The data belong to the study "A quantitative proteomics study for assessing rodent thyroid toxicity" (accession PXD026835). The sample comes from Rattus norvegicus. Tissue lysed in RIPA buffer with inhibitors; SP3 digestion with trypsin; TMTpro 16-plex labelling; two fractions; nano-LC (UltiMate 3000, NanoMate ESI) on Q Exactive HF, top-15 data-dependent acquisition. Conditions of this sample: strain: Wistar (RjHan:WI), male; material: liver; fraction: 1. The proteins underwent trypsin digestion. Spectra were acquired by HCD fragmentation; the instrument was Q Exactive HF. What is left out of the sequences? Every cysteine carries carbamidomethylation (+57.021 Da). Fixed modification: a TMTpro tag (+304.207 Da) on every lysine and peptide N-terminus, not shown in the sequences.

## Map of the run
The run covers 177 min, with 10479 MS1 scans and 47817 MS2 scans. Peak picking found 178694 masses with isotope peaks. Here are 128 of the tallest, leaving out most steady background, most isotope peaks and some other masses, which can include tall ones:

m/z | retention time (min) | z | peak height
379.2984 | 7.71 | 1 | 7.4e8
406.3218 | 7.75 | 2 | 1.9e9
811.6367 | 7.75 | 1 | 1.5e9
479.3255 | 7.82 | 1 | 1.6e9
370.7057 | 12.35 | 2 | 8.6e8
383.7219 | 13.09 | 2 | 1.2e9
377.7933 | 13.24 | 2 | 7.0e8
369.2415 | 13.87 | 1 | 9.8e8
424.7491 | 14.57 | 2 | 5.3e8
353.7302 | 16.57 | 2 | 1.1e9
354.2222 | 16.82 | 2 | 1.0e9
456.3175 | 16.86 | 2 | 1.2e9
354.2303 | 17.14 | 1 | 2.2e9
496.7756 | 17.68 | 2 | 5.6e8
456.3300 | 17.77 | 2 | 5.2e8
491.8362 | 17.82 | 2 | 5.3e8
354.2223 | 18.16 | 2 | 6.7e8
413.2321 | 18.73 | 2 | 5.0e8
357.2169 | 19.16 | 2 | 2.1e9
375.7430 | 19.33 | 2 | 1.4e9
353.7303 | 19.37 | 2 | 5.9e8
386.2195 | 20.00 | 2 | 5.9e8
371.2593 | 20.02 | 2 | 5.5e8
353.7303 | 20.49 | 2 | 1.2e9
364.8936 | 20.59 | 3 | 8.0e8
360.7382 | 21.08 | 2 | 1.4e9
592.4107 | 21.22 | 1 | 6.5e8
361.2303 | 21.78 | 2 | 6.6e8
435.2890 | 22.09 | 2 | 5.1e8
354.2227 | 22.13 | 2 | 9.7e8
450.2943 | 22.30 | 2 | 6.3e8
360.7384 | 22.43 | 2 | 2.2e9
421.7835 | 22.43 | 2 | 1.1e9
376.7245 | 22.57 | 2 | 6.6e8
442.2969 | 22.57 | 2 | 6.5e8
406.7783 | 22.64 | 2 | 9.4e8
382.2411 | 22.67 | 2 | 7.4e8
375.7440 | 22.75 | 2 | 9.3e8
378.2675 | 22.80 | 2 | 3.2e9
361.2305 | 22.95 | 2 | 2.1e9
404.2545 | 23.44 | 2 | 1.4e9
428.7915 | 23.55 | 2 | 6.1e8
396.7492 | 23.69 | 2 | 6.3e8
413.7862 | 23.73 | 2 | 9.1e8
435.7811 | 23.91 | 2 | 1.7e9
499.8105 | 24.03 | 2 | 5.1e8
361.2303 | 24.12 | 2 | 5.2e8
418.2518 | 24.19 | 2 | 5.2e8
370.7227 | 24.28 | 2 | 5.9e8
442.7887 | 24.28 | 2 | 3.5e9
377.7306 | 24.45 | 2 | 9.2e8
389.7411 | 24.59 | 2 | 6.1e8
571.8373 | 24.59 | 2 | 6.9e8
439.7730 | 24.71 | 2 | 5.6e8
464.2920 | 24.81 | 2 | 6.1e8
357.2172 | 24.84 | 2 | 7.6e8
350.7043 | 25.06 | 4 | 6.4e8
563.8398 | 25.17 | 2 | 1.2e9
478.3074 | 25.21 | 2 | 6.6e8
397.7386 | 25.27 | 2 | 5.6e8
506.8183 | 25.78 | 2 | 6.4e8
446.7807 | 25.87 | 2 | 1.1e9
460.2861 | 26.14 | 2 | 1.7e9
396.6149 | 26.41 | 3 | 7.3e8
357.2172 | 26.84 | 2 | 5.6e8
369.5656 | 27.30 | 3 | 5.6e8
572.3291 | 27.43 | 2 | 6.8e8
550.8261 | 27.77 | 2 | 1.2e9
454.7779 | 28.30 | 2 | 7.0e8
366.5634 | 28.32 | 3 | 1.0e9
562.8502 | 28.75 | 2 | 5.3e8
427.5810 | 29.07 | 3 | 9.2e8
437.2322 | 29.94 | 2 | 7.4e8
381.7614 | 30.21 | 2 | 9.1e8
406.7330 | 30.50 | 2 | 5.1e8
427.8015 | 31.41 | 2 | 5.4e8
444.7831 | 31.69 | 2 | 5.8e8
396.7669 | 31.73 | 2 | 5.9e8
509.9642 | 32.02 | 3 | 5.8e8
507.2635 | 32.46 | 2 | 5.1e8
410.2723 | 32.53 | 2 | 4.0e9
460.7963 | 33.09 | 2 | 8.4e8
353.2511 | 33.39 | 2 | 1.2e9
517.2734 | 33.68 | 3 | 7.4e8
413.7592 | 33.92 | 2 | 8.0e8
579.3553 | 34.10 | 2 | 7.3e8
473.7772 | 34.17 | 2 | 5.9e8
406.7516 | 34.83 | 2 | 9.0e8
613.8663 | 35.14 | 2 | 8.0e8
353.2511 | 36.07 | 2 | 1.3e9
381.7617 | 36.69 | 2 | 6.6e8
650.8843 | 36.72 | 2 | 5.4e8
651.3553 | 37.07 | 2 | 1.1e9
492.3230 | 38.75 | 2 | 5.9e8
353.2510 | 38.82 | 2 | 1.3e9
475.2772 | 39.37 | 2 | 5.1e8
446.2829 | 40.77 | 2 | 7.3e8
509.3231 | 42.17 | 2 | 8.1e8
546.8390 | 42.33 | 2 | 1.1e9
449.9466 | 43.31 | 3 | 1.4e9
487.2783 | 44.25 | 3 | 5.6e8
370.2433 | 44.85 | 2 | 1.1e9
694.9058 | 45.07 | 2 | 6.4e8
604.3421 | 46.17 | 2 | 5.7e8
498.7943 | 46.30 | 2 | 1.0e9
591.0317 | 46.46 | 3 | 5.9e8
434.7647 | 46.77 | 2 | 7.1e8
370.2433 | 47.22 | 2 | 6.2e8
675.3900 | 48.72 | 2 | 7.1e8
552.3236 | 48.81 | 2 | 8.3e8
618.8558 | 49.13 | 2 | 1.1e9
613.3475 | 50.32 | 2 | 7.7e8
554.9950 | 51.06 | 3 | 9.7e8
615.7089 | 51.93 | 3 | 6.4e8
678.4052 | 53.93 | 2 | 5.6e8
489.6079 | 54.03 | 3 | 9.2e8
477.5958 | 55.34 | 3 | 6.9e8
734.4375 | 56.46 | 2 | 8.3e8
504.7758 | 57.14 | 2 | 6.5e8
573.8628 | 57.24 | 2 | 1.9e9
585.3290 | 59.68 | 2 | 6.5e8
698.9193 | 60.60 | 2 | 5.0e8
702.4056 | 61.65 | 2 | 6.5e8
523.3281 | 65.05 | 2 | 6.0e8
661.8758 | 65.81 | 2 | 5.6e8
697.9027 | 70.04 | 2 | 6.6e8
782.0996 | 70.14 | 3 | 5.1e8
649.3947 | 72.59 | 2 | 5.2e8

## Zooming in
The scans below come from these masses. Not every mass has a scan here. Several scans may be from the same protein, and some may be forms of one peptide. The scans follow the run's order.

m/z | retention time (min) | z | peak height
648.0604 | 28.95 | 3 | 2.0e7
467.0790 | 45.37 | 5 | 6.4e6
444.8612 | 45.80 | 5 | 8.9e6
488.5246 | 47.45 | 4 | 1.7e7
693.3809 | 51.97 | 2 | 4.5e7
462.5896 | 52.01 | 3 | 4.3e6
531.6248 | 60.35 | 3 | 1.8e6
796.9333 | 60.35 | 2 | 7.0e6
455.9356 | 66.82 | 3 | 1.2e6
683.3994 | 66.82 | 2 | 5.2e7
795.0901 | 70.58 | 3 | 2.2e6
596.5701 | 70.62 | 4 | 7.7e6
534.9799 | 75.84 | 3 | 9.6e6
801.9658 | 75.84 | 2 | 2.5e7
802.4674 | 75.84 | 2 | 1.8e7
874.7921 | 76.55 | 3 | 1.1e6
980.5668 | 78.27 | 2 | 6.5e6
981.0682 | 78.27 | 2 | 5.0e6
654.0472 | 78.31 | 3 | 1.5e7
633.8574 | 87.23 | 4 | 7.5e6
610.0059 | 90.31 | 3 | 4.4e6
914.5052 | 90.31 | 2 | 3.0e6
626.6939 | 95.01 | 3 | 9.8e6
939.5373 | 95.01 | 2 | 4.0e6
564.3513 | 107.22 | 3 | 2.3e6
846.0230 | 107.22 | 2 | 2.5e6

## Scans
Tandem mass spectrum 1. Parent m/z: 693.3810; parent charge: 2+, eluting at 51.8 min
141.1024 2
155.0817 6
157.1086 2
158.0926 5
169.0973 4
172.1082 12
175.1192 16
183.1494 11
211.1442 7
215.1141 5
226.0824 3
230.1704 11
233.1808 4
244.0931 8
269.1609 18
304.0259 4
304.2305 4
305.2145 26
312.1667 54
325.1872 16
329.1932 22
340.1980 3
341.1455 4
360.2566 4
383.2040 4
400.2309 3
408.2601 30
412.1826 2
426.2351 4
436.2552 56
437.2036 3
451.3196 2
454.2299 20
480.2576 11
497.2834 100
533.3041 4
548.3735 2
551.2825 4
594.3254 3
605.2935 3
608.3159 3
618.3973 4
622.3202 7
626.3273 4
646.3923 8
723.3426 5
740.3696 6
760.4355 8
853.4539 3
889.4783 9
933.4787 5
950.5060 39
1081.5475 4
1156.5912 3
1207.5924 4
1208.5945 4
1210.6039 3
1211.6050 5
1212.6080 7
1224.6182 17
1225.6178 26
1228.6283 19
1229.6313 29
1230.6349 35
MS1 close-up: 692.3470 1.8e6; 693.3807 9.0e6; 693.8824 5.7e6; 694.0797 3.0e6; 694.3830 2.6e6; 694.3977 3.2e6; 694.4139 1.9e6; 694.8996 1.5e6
Suggested sequence: MPINEPAPGR
Posterior probability: 99%
Runners-up: nothing close
From: 4-hydroxyphenylpyruvate dioxygenase (Hpd, P32755)
What each peak is: 175.1192 y1 | 329.1932 y3 | 400.2309 y4 | 497.2834 y5 | 626.3273 y6 | 740.3696 y7 | 853.4539 y8 | 950.5060 y9 | 436.2552 b1 | 533.3041 b2 | 646.3923 b3 | 760.4355 b4 | 889.4783 b5 | 157.1086 y1-H2O | 158.0926 y1-NH3 | 215.1141 y2-NH3 | 312.1667 y3-NH3 | 383.2040 y4-NH3 | 480.2576 y5-NH3 | 608.3159 y6-H2O | 723.3426 y7-NH3 | 933.4787 y9-NH3 | 408.2601 a1 | 618.3973 a3 | 141.1024 internal-PA-CO | 155.0817 internal-PG | 169.0973 internal-PA | 183.1494 internal-PI-CO | 211.1442 internal-PI | 226.0824 internal-NE-H2O | 244.0931 internal-NE | 325.1872 internal-PIN | 341.1455 internal-NEP | 412.1826 internal-NEPA | 454.2299 internal-PINE | 551.2825 internal-PINEP | 622.3202 internal-PINEPA | 305.2145 whole tag

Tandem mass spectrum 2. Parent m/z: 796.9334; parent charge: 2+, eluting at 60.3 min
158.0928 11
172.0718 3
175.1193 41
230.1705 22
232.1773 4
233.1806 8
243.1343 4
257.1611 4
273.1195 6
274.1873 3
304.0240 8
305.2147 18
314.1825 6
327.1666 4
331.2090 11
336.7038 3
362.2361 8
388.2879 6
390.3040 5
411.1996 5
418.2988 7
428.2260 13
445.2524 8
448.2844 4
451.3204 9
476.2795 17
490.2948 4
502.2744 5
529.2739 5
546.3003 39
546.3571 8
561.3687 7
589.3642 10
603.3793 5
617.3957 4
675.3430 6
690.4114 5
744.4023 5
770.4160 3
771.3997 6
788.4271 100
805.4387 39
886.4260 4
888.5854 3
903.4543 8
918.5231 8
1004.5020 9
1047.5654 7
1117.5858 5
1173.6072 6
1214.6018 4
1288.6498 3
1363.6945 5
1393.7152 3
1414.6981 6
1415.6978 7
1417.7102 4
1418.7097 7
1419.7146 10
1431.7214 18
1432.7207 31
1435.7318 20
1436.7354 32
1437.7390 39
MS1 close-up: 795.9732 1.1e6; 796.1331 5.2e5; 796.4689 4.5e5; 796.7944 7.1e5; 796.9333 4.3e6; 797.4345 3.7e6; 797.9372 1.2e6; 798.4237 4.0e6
Suggested sequence: GNLTDLETNGVR
Posterior probability: 99%
Runners-up: nothing close
From: 4-hydroxyphenylpyruvate dioxygenase (Hpd, P32755)
What each peak is: 175.1193 y1 | 274.1873 y2 | 331.2090 y3 | 445.2524 y4 | 546.3003 y5 | 675.3430 y6 | 788.4271 y7 | 903.4543 y8 | 1004.5020 y9 | 1117.5858 y10 | 362.2361 b1 | 476.2795 b2 | 589.3642 b3 | 690.4114 b4 | 805.4387 b5 | 918.5231 b6 | 1047.5654 b7 | 158.0928 y1-NH3 | 257.1611 y2-NH3 | 314.1825 y3-NH3 | 428.2260 y4-NH3 | 529.2739 y5-NH3 | 770.4160 y7-H2O | 771.3997 y7-NH3 | 886.4260 y8-NH3 | 1214.6018 y11-NH3 | 448.2844 a2 | 561.3687 a3 | 172.0718 internal-NG | 243.1343 internal-LE | 273.1195 internal-TNG | 305.2147 whole tag

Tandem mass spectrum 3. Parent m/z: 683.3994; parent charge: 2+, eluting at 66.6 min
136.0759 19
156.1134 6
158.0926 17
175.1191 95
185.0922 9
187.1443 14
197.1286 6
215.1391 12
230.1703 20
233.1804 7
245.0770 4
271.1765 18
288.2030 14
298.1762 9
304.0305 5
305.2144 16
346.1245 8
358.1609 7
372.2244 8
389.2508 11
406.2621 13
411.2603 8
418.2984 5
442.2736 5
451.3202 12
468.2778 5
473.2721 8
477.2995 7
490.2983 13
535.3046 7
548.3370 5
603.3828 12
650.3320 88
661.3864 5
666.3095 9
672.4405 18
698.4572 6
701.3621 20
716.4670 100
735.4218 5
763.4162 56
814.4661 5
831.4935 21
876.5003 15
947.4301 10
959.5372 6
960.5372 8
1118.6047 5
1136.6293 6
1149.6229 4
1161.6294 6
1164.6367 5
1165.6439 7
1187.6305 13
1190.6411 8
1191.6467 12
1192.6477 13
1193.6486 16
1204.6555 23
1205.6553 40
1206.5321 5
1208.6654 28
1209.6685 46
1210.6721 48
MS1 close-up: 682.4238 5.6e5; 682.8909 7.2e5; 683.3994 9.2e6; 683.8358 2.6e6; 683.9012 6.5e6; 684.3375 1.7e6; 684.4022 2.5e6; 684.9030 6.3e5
Suggested sequence: TEDIITTIR
Posterior probability: 99%
Runners-up: nothing close
From: 4-hydroxyphenylpyruvate dioxygenase (Hpd, P32755)
What each peak is: 175.1191 y1 | 288.2030 y2 | 389.2508 y3 | 490.2983 y4 | 603.3828 y5 | 716.4670 y6 | 831.4935 y7 | 960.5372 y8 | 406.2621 b1 | 535.3046 b2 | 650.3320 b3 | 763.4162 b4 | 876.5003 b5 | 158.0926 y1-NH3 | 271.1765 y2-NH3 | 372.2244 y3-NH3 | 473.2721 y4-NH3 | 698.4572 y6-H2O | 814.4661 y7-NH3 | 959.5372 b6-H2O | 735.4218 a4 | 187.1443 internal-IT-CO | 197.1286 internal-IT-H2O | 215.1391 internal-IT | 245.0770 internal-ED | 358.1609 internal-EDI | 305.2144 whole tag

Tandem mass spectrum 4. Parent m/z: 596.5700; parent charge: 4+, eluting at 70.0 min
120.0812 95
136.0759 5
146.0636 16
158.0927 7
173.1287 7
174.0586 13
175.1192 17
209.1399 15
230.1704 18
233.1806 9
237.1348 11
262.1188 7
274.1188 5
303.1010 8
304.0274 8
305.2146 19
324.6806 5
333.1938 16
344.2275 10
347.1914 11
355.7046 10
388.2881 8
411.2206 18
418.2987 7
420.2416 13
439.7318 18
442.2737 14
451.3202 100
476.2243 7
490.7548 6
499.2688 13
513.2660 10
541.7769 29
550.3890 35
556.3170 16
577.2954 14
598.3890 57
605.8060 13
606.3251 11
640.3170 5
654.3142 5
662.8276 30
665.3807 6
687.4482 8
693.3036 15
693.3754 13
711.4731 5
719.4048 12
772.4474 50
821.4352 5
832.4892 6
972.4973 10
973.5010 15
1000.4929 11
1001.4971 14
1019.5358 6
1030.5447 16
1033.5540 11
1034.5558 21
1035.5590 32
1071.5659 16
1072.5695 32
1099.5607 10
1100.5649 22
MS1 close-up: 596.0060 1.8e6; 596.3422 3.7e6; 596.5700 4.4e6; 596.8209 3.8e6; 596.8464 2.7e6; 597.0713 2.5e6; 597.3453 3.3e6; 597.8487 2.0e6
Suggested sequence: HNHQGFGAGNFNSLFK
Posterior probability: 99%
Runners-up: nothing close
From: 4-hydroxyphenylpyruvate dioxygenase (Hpd, P32755)
What each peak is: 451.3202 y1 | 598.3890 y2 | 711.4731 y3 | 442.2737 b1 | 556.3170 b2 | 693.3754 b3 | 347.1914 b3^2+ | 821.4352 b4 | 411.2206 b4^2+ | 439.7318 b5^2+ | 513.2660 b6^2+ | 541.7769 b7^2+ | 577.2954 b8^2+ | 605.8060 b9^2+ | 662.8276 b10^2+ | 654.3142 b10-NH3^2+ | 665.3807 a3 | 262.1188 internal-NF | 120.0812 immonium F | 305.2146 whole tag

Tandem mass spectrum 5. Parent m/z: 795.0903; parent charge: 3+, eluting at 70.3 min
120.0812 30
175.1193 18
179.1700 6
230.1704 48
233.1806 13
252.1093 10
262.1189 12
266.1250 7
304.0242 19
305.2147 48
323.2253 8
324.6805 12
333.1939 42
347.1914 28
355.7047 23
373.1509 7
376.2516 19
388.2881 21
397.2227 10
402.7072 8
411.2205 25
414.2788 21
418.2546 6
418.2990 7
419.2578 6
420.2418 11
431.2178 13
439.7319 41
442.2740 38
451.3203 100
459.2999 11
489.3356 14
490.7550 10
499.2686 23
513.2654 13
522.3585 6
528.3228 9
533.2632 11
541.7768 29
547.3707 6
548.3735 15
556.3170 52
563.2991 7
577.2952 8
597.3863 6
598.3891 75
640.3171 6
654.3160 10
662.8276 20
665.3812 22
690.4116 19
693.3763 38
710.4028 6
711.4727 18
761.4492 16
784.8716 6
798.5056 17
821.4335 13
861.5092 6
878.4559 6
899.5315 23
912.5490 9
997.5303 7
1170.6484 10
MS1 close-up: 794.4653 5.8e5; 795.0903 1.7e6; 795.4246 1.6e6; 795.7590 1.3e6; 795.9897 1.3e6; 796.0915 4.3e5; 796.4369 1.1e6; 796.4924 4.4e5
The same neutral mass as scan 4, in a different charge state and at about the same time. Recurring here: scan 4's b5^2+, b6^2+, b7^2+, b8^2+, b10^2+, y1, y2 and y3.
Suggested sequence: HNHQGFGAGNFNSLFK
Posterior probability: 99%
Runners-up: nothing close
From: 4-hydroxyphenylpyruvate dioxygenase (Hpd, P32755)
What each peak is: 451.3203 y1 | 598.3891 y2 | 711.4727 y3 | 798.5056 y4 | 912.5490 y5 | 442.2740 b1 | 556.3170 b2 | 693.3763 b3 | 347.1914 b3^2+ | 821.4335 b4 | 411.2205 b4^2+ | 878.4559 b5 | 439.7319 b5^2+ | 513.2654 b6^2+ | 541.7768 b7^2+ | 577.2952 b8^2+ | 662.8276 b10^2+ | 402.7072 b4-NH3^2+ | 431.2178 b5-NH3^2+ | 533.2632 b7-NH3^2+ | 654.3160 b10-NH3^2+ | 784.8716 b12-NH3^2+ | 414.2788 a1 | 528.3228 a2 | 665.3812 a3 | 252.1093 internal-NH | 262.1189 internal-NF | 266.1250 internal-HQ | 120.0812 immonium F | 305.2147 whole tag

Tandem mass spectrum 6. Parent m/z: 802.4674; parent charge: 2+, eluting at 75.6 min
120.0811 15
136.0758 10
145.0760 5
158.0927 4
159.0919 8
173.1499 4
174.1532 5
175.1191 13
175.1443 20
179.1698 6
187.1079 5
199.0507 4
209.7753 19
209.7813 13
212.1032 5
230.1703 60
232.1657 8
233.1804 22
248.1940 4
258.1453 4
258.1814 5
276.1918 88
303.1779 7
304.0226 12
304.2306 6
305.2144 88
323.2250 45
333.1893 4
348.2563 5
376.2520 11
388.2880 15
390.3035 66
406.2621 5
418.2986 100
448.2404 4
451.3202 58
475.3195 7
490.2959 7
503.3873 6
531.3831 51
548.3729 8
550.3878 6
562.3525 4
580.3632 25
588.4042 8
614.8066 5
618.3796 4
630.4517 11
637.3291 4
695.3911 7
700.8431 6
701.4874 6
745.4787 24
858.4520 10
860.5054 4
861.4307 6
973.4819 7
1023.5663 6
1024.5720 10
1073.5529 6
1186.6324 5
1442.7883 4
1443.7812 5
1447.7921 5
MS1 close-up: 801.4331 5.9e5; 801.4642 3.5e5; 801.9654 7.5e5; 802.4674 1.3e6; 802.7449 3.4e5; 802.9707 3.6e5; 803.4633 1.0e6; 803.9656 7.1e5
Suggested sequence: ILVDYDEK with an M+1 precursor
Posterior probability: 99%
Runners-up: nothing close
From: 4-hydroxyphenylpyruvate dioxygenase (Hpd, P32755)
What each peak is: 451.3202 y1 | 580.3632 y2 | 695.3911 y3 | 858.4520 y4 | 973.4819 y5 | 418.2986 b1 | 531.3831 b2 | 630.4517 b3 | 745.4787 b4 | 1023.5663 b6 | 562.3525 y2-H2O | 390.3035 a1 | 503.3873 a2 | 136.0758 immonium Y | 305.2144 whole tag | 1024.5720 b6 iso1

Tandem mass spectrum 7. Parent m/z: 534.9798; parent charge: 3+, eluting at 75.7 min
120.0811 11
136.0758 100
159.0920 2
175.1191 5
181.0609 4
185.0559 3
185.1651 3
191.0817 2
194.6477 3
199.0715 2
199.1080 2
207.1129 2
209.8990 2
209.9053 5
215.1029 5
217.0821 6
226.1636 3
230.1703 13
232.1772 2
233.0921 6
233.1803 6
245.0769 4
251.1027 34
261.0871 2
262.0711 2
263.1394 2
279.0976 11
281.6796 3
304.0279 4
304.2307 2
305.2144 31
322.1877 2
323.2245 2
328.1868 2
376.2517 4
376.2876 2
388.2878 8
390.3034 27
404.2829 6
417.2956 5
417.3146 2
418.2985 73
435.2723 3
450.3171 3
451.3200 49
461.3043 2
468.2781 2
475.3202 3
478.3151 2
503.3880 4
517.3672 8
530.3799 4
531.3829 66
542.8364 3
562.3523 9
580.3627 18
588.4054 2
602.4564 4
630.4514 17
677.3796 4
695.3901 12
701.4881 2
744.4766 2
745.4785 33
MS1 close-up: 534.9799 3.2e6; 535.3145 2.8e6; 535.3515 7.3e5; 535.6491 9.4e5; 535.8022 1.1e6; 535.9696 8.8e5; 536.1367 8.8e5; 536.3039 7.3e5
Suggested sequence: ILVDYDEK
Posterior probability: 99%
Runners-up: nothing close
From: 4-hydroxyphenylpyruvate dioxygenase (Hpd, P32755)
What each peak is: 451.3200 y1 | 226.1636 y1^2+ | 580.3627 y2 | 695.3901 y3 | 418.2985 b1 | 531.3829 b2 | 630.4514 b3 | 745.4785 b4 | 562.3523 y2-H2O | 281.6796 y2-H2O^2+ | 677.3796 y3-H2O | 390.3034 a1 | 503.3880 a2 | 602.4564 a3 | 215.1029 internal-VD | 217.0821 internal-DE-CO | 245.0769 internal-DE | 251.1027 internal-DY-CO | 279.0976 internal-DY | 328.1868 internal-LVD | 136.0758 immonium Y | 305.2144 whole tag

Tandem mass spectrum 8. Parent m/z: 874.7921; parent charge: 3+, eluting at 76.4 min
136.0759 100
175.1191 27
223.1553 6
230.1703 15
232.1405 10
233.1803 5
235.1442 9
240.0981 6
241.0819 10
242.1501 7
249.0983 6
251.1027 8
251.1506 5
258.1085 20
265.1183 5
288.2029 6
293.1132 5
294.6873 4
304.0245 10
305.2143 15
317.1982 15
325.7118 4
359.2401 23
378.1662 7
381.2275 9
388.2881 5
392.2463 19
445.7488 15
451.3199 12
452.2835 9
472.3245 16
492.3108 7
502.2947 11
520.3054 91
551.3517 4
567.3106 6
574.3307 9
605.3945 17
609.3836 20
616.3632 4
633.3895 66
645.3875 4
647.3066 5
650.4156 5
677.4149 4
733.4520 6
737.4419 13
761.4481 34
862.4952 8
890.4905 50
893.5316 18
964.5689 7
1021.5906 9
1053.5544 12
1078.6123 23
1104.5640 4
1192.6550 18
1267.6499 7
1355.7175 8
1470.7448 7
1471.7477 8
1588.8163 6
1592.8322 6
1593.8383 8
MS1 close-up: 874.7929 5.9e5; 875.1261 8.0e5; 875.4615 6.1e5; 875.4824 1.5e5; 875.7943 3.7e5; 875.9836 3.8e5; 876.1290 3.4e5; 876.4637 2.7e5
Suggested sequence: SQIQEYVDYNGGAGVQHIALR
Posterior probability: 99%
Runners-up: nothing close
From: 4-hydroxyphenylpyruvate dioxygenase (Hpd, P32755)
What each peak is: 175.1191 y1 | 288.2029 y2 | 359.2401 y3 | 472.3245 y4 | 609.3836 y5 | 737.4419 y6 | 893.5316 y8 | 964.5689 y9 | 1021.5906 y10 | 1078.6123 y11 | 1192.6550 y12 | 1355.7175 y13 | 1470.7448 y14 | 392.2463 b1 | 520.3054 b2 | 633.3895 b3 | 761.4481 b4 | 890.4905 b5 | 1053.5544 b6 | 1267.6499 b8 | 502.2947 b2-H2O | 616.3632 b3-NH3 | 492.3108 a2 | 605.3945 a3 | 733.4520 a4 | 862.4952 a5 | 223.1553 internal-HI-CO | 240.0981 internal-QE-H2O | 242.1501 internal-QI | 251.1506 internal-HI | 258.1085 internal-QE | 265.1183 internal-EY-CO | 293.1132 internal-EY | 378.1662 internal-YVD | 136.0759 immonium Y | 305.2143 whole tag | 1471.7477 y14 iso1

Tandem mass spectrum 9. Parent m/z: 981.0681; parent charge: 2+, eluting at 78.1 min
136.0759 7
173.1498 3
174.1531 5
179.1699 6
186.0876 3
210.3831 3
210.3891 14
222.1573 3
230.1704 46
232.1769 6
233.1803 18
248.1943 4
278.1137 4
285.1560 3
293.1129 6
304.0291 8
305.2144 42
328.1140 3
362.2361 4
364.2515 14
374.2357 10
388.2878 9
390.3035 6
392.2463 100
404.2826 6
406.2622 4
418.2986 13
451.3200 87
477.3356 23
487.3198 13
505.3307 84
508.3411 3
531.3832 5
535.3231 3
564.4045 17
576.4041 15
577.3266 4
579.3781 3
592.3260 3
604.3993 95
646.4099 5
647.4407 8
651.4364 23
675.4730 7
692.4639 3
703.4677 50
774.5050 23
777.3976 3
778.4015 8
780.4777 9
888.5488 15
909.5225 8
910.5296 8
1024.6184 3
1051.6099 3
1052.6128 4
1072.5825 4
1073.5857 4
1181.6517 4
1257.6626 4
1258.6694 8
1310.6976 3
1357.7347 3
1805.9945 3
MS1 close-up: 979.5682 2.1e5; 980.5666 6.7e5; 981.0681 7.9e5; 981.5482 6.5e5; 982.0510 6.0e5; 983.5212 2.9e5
Suggested sequence: SIVVANYEESIK with an M+1 precursor
Posterior probability: 99%
Runners-up: nothing close
From: 4-hydroxyphenylpyruvate dioxygenase (Hpd, P32755)
What each peak is: 451.3200 y1 | 564.4045 y2 | 651.4364 y3 | 780.4777 y4 | 909.5225 y5 | 1072.5825 y6 | 1257.6626 y8 | 392.2463 b1 | 505.3307 b2 | 604.3993 b3 | 703.4677 b4 | 774.5050 b5 | 888.5488 b6 | 1051.6099 b7 | 487.3198 b2-H2O | 364.2515 a1 | 477.3356 a2 | 576.4041 a3 | 675.4730 a4 | 186.0876 internal-AN | 278.1137 internal-NY | 285.1560 internal-VAN | 293.1129 internal-YE | 136.0759 immonium Y | 305.2144 whole tag | 910.5296 y5 iso1 | 1052.6128 b7 iso1 | 1073.5857 y6 iso1 | 1258.6694 y8 iso1

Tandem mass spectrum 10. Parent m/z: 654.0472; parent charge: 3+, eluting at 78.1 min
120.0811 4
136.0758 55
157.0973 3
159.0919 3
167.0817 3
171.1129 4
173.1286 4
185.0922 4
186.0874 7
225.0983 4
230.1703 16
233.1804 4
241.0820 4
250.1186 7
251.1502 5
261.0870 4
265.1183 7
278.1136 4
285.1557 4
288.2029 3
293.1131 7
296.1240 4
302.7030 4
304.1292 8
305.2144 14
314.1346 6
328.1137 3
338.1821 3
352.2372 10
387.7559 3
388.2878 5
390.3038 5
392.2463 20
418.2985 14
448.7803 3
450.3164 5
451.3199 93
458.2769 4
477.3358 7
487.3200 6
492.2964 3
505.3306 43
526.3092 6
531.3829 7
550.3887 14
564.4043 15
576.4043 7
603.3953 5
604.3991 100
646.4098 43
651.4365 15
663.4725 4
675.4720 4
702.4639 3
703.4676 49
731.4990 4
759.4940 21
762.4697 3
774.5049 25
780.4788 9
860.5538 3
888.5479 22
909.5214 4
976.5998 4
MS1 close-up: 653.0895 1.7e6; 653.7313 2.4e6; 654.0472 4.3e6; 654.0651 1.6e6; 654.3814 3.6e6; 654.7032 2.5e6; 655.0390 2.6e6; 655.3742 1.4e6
Suggested sequence: SIVVANYEESIK
Posterior probability: 99%
Runners-up: nothing close
From: 4-hydroxyphenylpyruvate dioxygenase (Hpd, P32755)
What each peak is: 451.3199 y1 | 564.4043 y2 | 651.4365 y3 | 780.4788 y4 | 909.5214 y5 | 392.2463 b1 | 505.3306 b2 | 604.3991 b3 | 703.4676 b4 | 774.5049 b5 | 888.5479 b6 | 762.4697 y4-H2O | 487.3200 b2-H2O | 477.3358 a2 | 576.4043 a3 | 675.4720 a4 | 860.5538 a6 | 171.1129 internal-VA | 186.0874 internal-AN | 250.1186 internal-NY-CO | 265.1183 internal-YE-CO | 278.1136 internal-NY | 285.1557 internal-VAN | 293.1131 internal-YE | 136.0758 immonium Y | 305.2144 whole tag

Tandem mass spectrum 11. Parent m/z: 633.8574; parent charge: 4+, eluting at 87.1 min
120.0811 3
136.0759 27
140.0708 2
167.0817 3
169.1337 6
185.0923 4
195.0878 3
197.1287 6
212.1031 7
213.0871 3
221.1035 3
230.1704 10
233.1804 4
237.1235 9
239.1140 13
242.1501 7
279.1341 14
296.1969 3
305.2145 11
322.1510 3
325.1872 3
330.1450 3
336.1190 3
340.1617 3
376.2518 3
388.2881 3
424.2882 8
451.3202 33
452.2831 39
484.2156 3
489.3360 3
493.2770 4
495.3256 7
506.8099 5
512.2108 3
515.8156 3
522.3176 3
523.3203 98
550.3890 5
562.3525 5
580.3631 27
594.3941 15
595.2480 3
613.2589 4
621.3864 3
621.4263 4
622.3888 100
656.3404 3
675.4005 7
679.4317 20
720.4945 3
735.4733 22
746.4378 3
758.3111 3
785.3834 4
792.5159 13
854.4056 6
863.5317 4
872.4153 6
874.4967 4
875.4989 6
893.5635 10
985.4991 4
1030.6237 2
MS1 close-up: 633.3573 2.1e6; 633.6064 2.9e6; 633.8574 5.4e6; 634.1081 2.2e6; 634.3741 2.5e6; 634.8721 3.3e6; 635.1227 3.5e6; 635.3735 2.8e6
Suggested sequence: FAVLQTYGDTTHTLVEK with an M+1 precursor
Posterior probability: 99%
Runners-up: nothing close
From: 4-hydroxyphenylpyruvate dioxygenase (Hpd, P32755)
What each peak is: 451.3202 y1 | 580.3631 y2 | 679.4317 y3 | 792.5159 y4 | 893.5635 y5 | 1030.6237 y6 | 515.8156 y6^2+ | 452.2831 b1 | 523.3203 b2 | 622.3888 b3 | 735.4733 b4 | 863.5317 b5 | 562.3525 y2-H2O | 506.8099 y6-H2O^2+ | 424.2882 a1 | 495.3256 a2 | 594.3941 a3 | 221.1035 internal-TH-H2O | 239.1140 internal-TH | 242.1501 internal-LQ | 322.1510 internal-TTH-H2O | 336.1190 internal-YGD | 340.1617 internal-TTH | 120.0811 immonium F | 136.0759 immonium Y | 305.2145 whole tag

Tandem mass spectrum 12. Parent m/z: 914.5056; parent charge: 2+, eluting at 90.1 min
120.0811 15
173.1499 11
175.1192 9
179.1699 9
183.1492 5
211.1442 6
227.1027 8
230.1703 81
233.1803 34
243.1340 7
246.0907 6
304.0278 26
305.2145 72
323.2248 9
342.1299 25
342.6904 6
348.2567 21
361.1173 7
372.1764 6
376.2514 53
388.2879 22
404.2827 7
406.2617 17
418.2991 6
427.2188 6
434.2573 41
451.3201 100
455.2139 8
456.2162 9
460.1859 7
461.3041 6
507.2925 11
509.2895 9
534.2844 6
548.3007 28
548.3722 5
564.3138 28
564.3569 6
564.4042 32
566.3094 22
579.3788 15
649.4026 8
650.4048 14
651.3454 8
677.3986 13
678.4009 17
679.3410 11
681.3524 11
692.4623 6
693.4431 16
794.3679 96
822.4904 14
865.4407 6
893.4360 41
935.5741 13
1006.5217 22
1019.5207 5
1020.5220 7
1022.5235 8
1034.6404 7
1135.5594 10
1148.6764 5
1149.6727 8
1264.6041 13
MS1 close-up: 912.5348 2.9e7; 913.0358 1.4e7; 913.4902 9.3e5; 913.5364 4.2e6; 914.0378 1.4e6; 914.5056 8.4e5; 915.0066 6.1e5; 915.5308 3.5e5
Suggested sequence: ENMDVLEELK
Posterior probability: 99%
Runners-up: nothing close
From: 4-hydroxyphenylpyruvate dioxygenase (Hpd, P32755)
What each peak is: 451.3201 y1 | 564.4042 y2 | 693.4431 y3 | 822.4904 y4 | 935.5741 y5 | 1034.6404 y6 | 1149.6727 y7 | 434.2573 b1 | 548.3007 b2 | 679.3410 b3 | 794.3679 b4 | 893.4360 b5 | 1006.5217 b6 | 1135.5594 b7 | 1264.6041 b8 | 406.2617 a1 | 651.3454 a3 | 865.4407 a5 | 243.1340 internal-LE | 246.0907 internal-NM | 361.1173 internal-NMD | 372.1764 internal-LEE | 460.1859 internal-NMDV | 305.2145 whole tag

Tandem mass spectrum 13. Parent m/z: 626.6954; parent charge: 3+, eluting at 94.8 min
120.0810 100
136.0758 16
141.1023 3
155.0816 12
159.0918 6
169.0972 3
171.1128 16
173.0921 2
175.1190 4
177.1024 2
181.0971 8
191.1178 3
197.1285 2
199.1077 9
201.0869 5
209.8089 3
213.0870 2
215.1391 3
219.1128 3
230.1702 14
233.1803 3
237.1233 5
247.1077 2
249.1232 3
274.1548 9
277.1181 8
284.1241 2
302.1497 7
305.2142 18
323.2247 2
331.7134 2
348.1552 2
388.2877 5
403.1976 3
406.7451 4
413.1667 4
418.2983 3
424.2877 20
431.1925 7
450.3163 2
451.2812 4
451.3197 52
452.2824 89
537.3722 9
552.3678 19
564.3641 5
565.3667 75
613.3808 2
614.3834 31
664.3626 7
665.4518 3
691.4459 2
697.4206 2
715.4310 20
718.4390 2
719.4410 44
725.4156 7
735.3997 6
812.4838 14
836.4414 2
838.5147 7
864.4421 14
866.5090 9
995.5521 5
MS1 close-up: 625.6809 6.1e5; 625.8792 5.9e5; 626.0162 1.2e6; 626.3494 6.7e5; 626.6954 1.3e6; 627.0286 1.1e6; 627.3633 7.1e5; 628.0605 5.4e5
Suggested sequence: FLPGFEAPTYK
Posterior probability: 99%
Runners-up: nothing close
From: 4-hydroxyphenylpyruvate dioxygenase (Hpd, P32755)
What each peak is: 451.3197 y1 | 614.3834 y2 | 715.4310 y3 | 812.4838 y4 | 406.7451 y4^2+ | 452.2824 b1 | 565.3667 b2 | 719.4410 b4 | 866.5090 b5 | 995.5521 b6 | 697.4206 y3-H2O | 424.2877 a1 | 537.3722 a2 | 691.4459 a4 | 838.5147 a5 | 141.1023 internal-AP-CO | 155.0816 internal-PG | 169.0972 internal-AP | 171.1128 internal-PT-CO | 173.0921 internal-EA-CO | 181.0971 internal-PT-H2O | 199.1077 internal-PT | 201.0869 internal-EA | 249.1232 internal-FE-CO | 277.1181 internal-FE | 302.1497 internal-PGF | 348.1552 internal-FEA | 431.1925 internal-PGFE | 120.0810 immonium F | 136.0758 immonium Y | 305.2142 whole tag

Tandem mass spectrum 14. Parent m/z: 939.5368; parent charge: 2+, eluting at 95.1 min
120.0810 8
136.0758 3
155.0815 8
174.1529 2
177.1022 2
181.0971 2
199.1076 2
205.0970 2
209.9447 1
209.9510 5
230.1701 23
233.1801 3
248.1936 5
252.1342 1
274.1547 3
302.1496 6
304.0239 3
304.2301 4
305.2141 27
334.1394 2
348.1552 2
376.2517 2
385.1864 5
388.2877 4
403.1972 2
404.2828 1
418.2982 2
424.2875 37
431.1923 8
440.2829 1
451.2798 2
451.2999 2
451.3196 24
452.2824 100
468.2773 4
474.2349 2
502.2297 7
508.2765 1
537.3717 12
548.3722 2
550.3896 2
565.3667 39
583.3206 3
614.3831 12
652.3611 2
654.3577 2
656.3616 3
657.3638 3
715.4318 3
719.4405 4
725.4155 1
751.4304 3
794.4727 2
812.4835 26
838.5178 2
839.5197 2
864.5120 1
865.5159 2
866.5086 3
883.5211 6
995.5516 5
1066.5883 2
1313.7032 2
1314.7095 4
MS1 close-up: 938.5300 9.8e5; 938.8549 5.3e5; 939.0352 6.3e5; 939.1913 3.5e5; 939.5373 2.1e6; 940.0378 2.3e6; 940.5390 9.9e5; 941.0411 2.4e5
The same neutral mass as scan 13, at another charge and at about the same time. The peaks in common include scan 13's b2, b4, b5, b6, y1, y2, y3 and y4.
Suggested sequence: FLPGFEAPTYK
Posterior probability: 99%
Runners-up: nothing close
From: 4-hydroxyphenylpyruvate dioxygenase (Hpd, P32755)
What each peak is: 451.3196 y1 | 614.3831 y2 | 715.4318 y3 | 812.4835 y4 | 883.5211 y5 | 1313.7032 y9 | 452.2824 b1 | 565.3667 b2 | 719.4405 b4 | 866.5086 b5 | 995.5516 b6 | 1066.5883 b7 | 794.4727 y4-H2O | 865.5159 y5-H2O | 424.2875 a1 | 537.3717 a2 | 838.5178 a5 | 155.0815 internal-PG | 177.1022 internal-GF-CO | 181.0971 internal-PT-H2O | 199.1076 internal-PT | 205.0970 internal-GF | 302.1496 internal-PGF | 334.1394 internal-GFE | 348.1552 internal-FEA | 431.1923 internal-PGFE | 502.2297 internal-PGFEA | 120.0810 immonium F | 136.0758 immonium Y | 305.2141 whole tag

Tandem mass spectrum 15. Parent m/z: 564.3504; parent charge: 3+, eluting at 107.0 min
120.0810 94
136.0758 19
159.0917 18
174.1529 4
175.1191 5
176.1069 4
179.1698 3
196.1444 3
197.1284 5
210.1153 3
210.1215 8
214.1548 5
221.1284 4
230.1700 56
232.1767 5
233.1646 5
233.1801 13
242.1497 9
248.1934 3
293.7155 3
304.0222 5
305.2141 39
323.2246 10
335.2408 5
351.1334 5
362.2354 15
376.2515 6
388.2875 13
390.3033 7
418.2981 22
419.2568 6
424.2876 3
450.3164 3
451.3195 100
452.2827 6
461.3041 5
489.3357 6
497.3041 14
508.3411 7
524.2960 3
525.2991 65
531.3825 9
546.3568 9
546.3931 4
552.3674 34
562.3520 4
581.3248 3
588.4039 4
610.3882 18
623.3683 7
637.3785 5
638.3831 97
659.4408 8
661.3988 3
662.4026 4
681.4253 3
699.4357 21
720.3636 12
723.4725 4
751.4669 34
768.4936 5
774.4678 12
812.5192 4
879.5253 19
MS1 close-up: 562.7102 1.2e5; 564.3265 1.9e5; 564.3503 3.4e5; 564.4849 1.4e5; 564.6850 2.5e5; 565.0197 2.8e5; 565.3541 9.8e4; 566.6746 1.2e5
Suggested sequence: GYLLQIFTK
Posterior probability: 99%
Runners-up: nothing close
From: 4-hydroxyphenylpyruvate dioxygenase (Hpd, P32755)
What each peak is: 451.3195 y1 | 552.3674 y2 | 699.4357 y3 | 812.5192 y4 | 362.2354 b1 | 525.2991 b2 | 638.3831 b3 | 751.4669 b4 | 879.5253 b5 | 681.4253 y3-H2O | 497.3041 a2 | 610.3882 a3 | 723.4725 a4 | 214.1548 internal-LQ-CO | 242.1497 internal-LQ | 120.0810 immonium F | 136.0758 immonium Y | 305.2141 whole tag

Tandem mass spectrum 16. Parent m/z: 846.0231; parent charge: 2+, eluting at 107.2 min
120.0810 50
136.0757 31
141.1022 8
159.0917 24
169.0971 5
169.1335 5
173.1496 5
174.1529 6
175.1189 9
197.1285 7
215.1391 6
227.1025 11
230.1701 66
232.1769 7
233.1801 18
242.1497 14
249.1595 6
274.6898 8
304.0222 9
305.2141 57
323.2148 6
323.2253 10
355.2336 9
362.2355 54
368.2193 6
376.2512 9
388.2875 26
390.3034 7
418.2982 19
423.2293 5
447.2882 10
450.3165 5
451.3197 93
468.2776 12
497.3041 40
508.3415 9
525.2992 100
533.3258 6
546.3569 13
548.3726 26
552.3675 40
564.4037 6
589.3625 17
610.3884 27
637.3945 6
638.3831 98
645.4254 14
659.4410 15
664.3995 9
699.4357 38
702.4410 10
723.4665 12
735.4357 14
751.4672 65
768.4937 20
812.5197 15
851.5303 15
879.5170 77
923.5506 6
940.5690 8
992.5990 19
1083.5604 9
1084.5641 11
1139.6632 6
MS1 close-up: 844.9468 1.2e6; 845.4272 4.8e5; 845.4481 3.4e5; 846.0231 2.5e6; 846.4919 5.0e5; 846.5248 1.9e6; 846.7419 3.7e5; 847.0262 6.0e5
Same neutral mass as scan 15, at another charge and at about the same time. Recurring here: that scan's b2, b3, b4, b5, y1, y2, y3 and y4.
Suggested sequence: GYLLQIFTK
Posterior probability: 99%
Runners-up: nothing close
From: 4-hydroxyphenylpyruvate dioxygenase (Hpd, P32755)
What each peak is: 451.3197 y1 | 552.3675 y2 | 699.4357 y3 | 812.5197 y4 | 362.2355 b1 | 525.2992 b2 | 638.3831 b3 | 751.4672 b4 | 879.5170 b5 | 923.5506 y5-NH3 | 497.3041 a2 | 610.3884 a3 | 851.5303 a5 | 242.1497 internal-LQ | 355.2336 internal-LLQ | 120.0810 immonium F | 136.0757 immonium Y | 305.2141 whole tag

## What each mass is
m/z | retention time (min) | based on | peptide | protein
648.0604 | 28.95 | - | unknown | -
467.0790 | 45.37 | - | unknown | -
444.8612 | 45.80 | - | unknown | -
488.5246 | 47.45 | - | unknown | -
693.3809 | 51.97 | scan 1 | MPINEPAPGR | Hpd
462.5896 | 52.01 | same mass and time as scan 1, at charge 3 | MPINEPAPGR | Hpd
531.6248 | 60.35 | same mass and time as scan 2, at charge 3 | GNLTDLETNGVR | Hpd
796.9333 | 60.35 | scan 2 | GNLTDLETNGVR | Hpd
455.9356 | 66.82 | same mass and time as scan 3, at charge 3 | TEDIITTIR | Hpd
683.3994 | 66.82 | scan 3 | TEDIITTIR | Hpd
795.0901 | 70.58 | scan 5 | HNHQGFGAGNFNSLFK | Hpd
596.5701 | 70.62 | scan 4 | HNHQGFGAGNFNSLFK | Hpd
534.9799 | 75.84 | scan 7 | ILVDYDEK | Hpd
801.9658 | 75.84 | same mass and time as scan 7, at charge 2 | ILVDYDEK | Hpd
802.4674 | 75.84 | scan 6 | ILVDYDEK with an M+1 precursor | Hpd
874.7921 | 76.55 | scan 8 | SQIQEYVDYNGGAGVQHIALR | Hpd
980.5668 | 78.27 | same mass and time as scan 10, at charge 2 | SIVVANYEESIK | Hpd
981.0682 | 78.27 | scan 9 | SIVVANYEESIK with an M+1 precursor | Hpd
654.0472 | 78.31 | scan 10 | SIVVANYEESIK | Hpd
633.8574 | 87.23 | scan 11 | FAVLQTYGDTTHTLVEK with an M+1 precursor | Hpd
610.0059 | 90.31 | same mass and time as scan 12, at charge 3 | ENMDVLEELK | Hpd
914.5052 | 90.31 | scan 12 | ENMDVLEELK | Hpd
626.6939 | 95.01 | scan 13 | FLPGFEAPTYK | Hpd
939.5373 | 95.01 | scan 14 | FLPGFEAPTYK | Hpd
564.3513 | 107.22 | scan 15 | GYLLQIFTK | Hpd
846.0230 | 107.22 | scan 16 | GYLLQIFTK | Hpd

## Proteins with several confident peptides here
- Scans 1, 2, 3, 4, 5, 6, 7, 8, 9, 10, 11, 12, 13, 14, 15 and 16: 11 peptides of 4-hydroxyphenylpyruvate dioxygenase (Hpd, P32755). These scans cover residues 133-149, 156-166, 226-247, 250-279, 312-338, 354-369 and 379-390 of its 393 residues.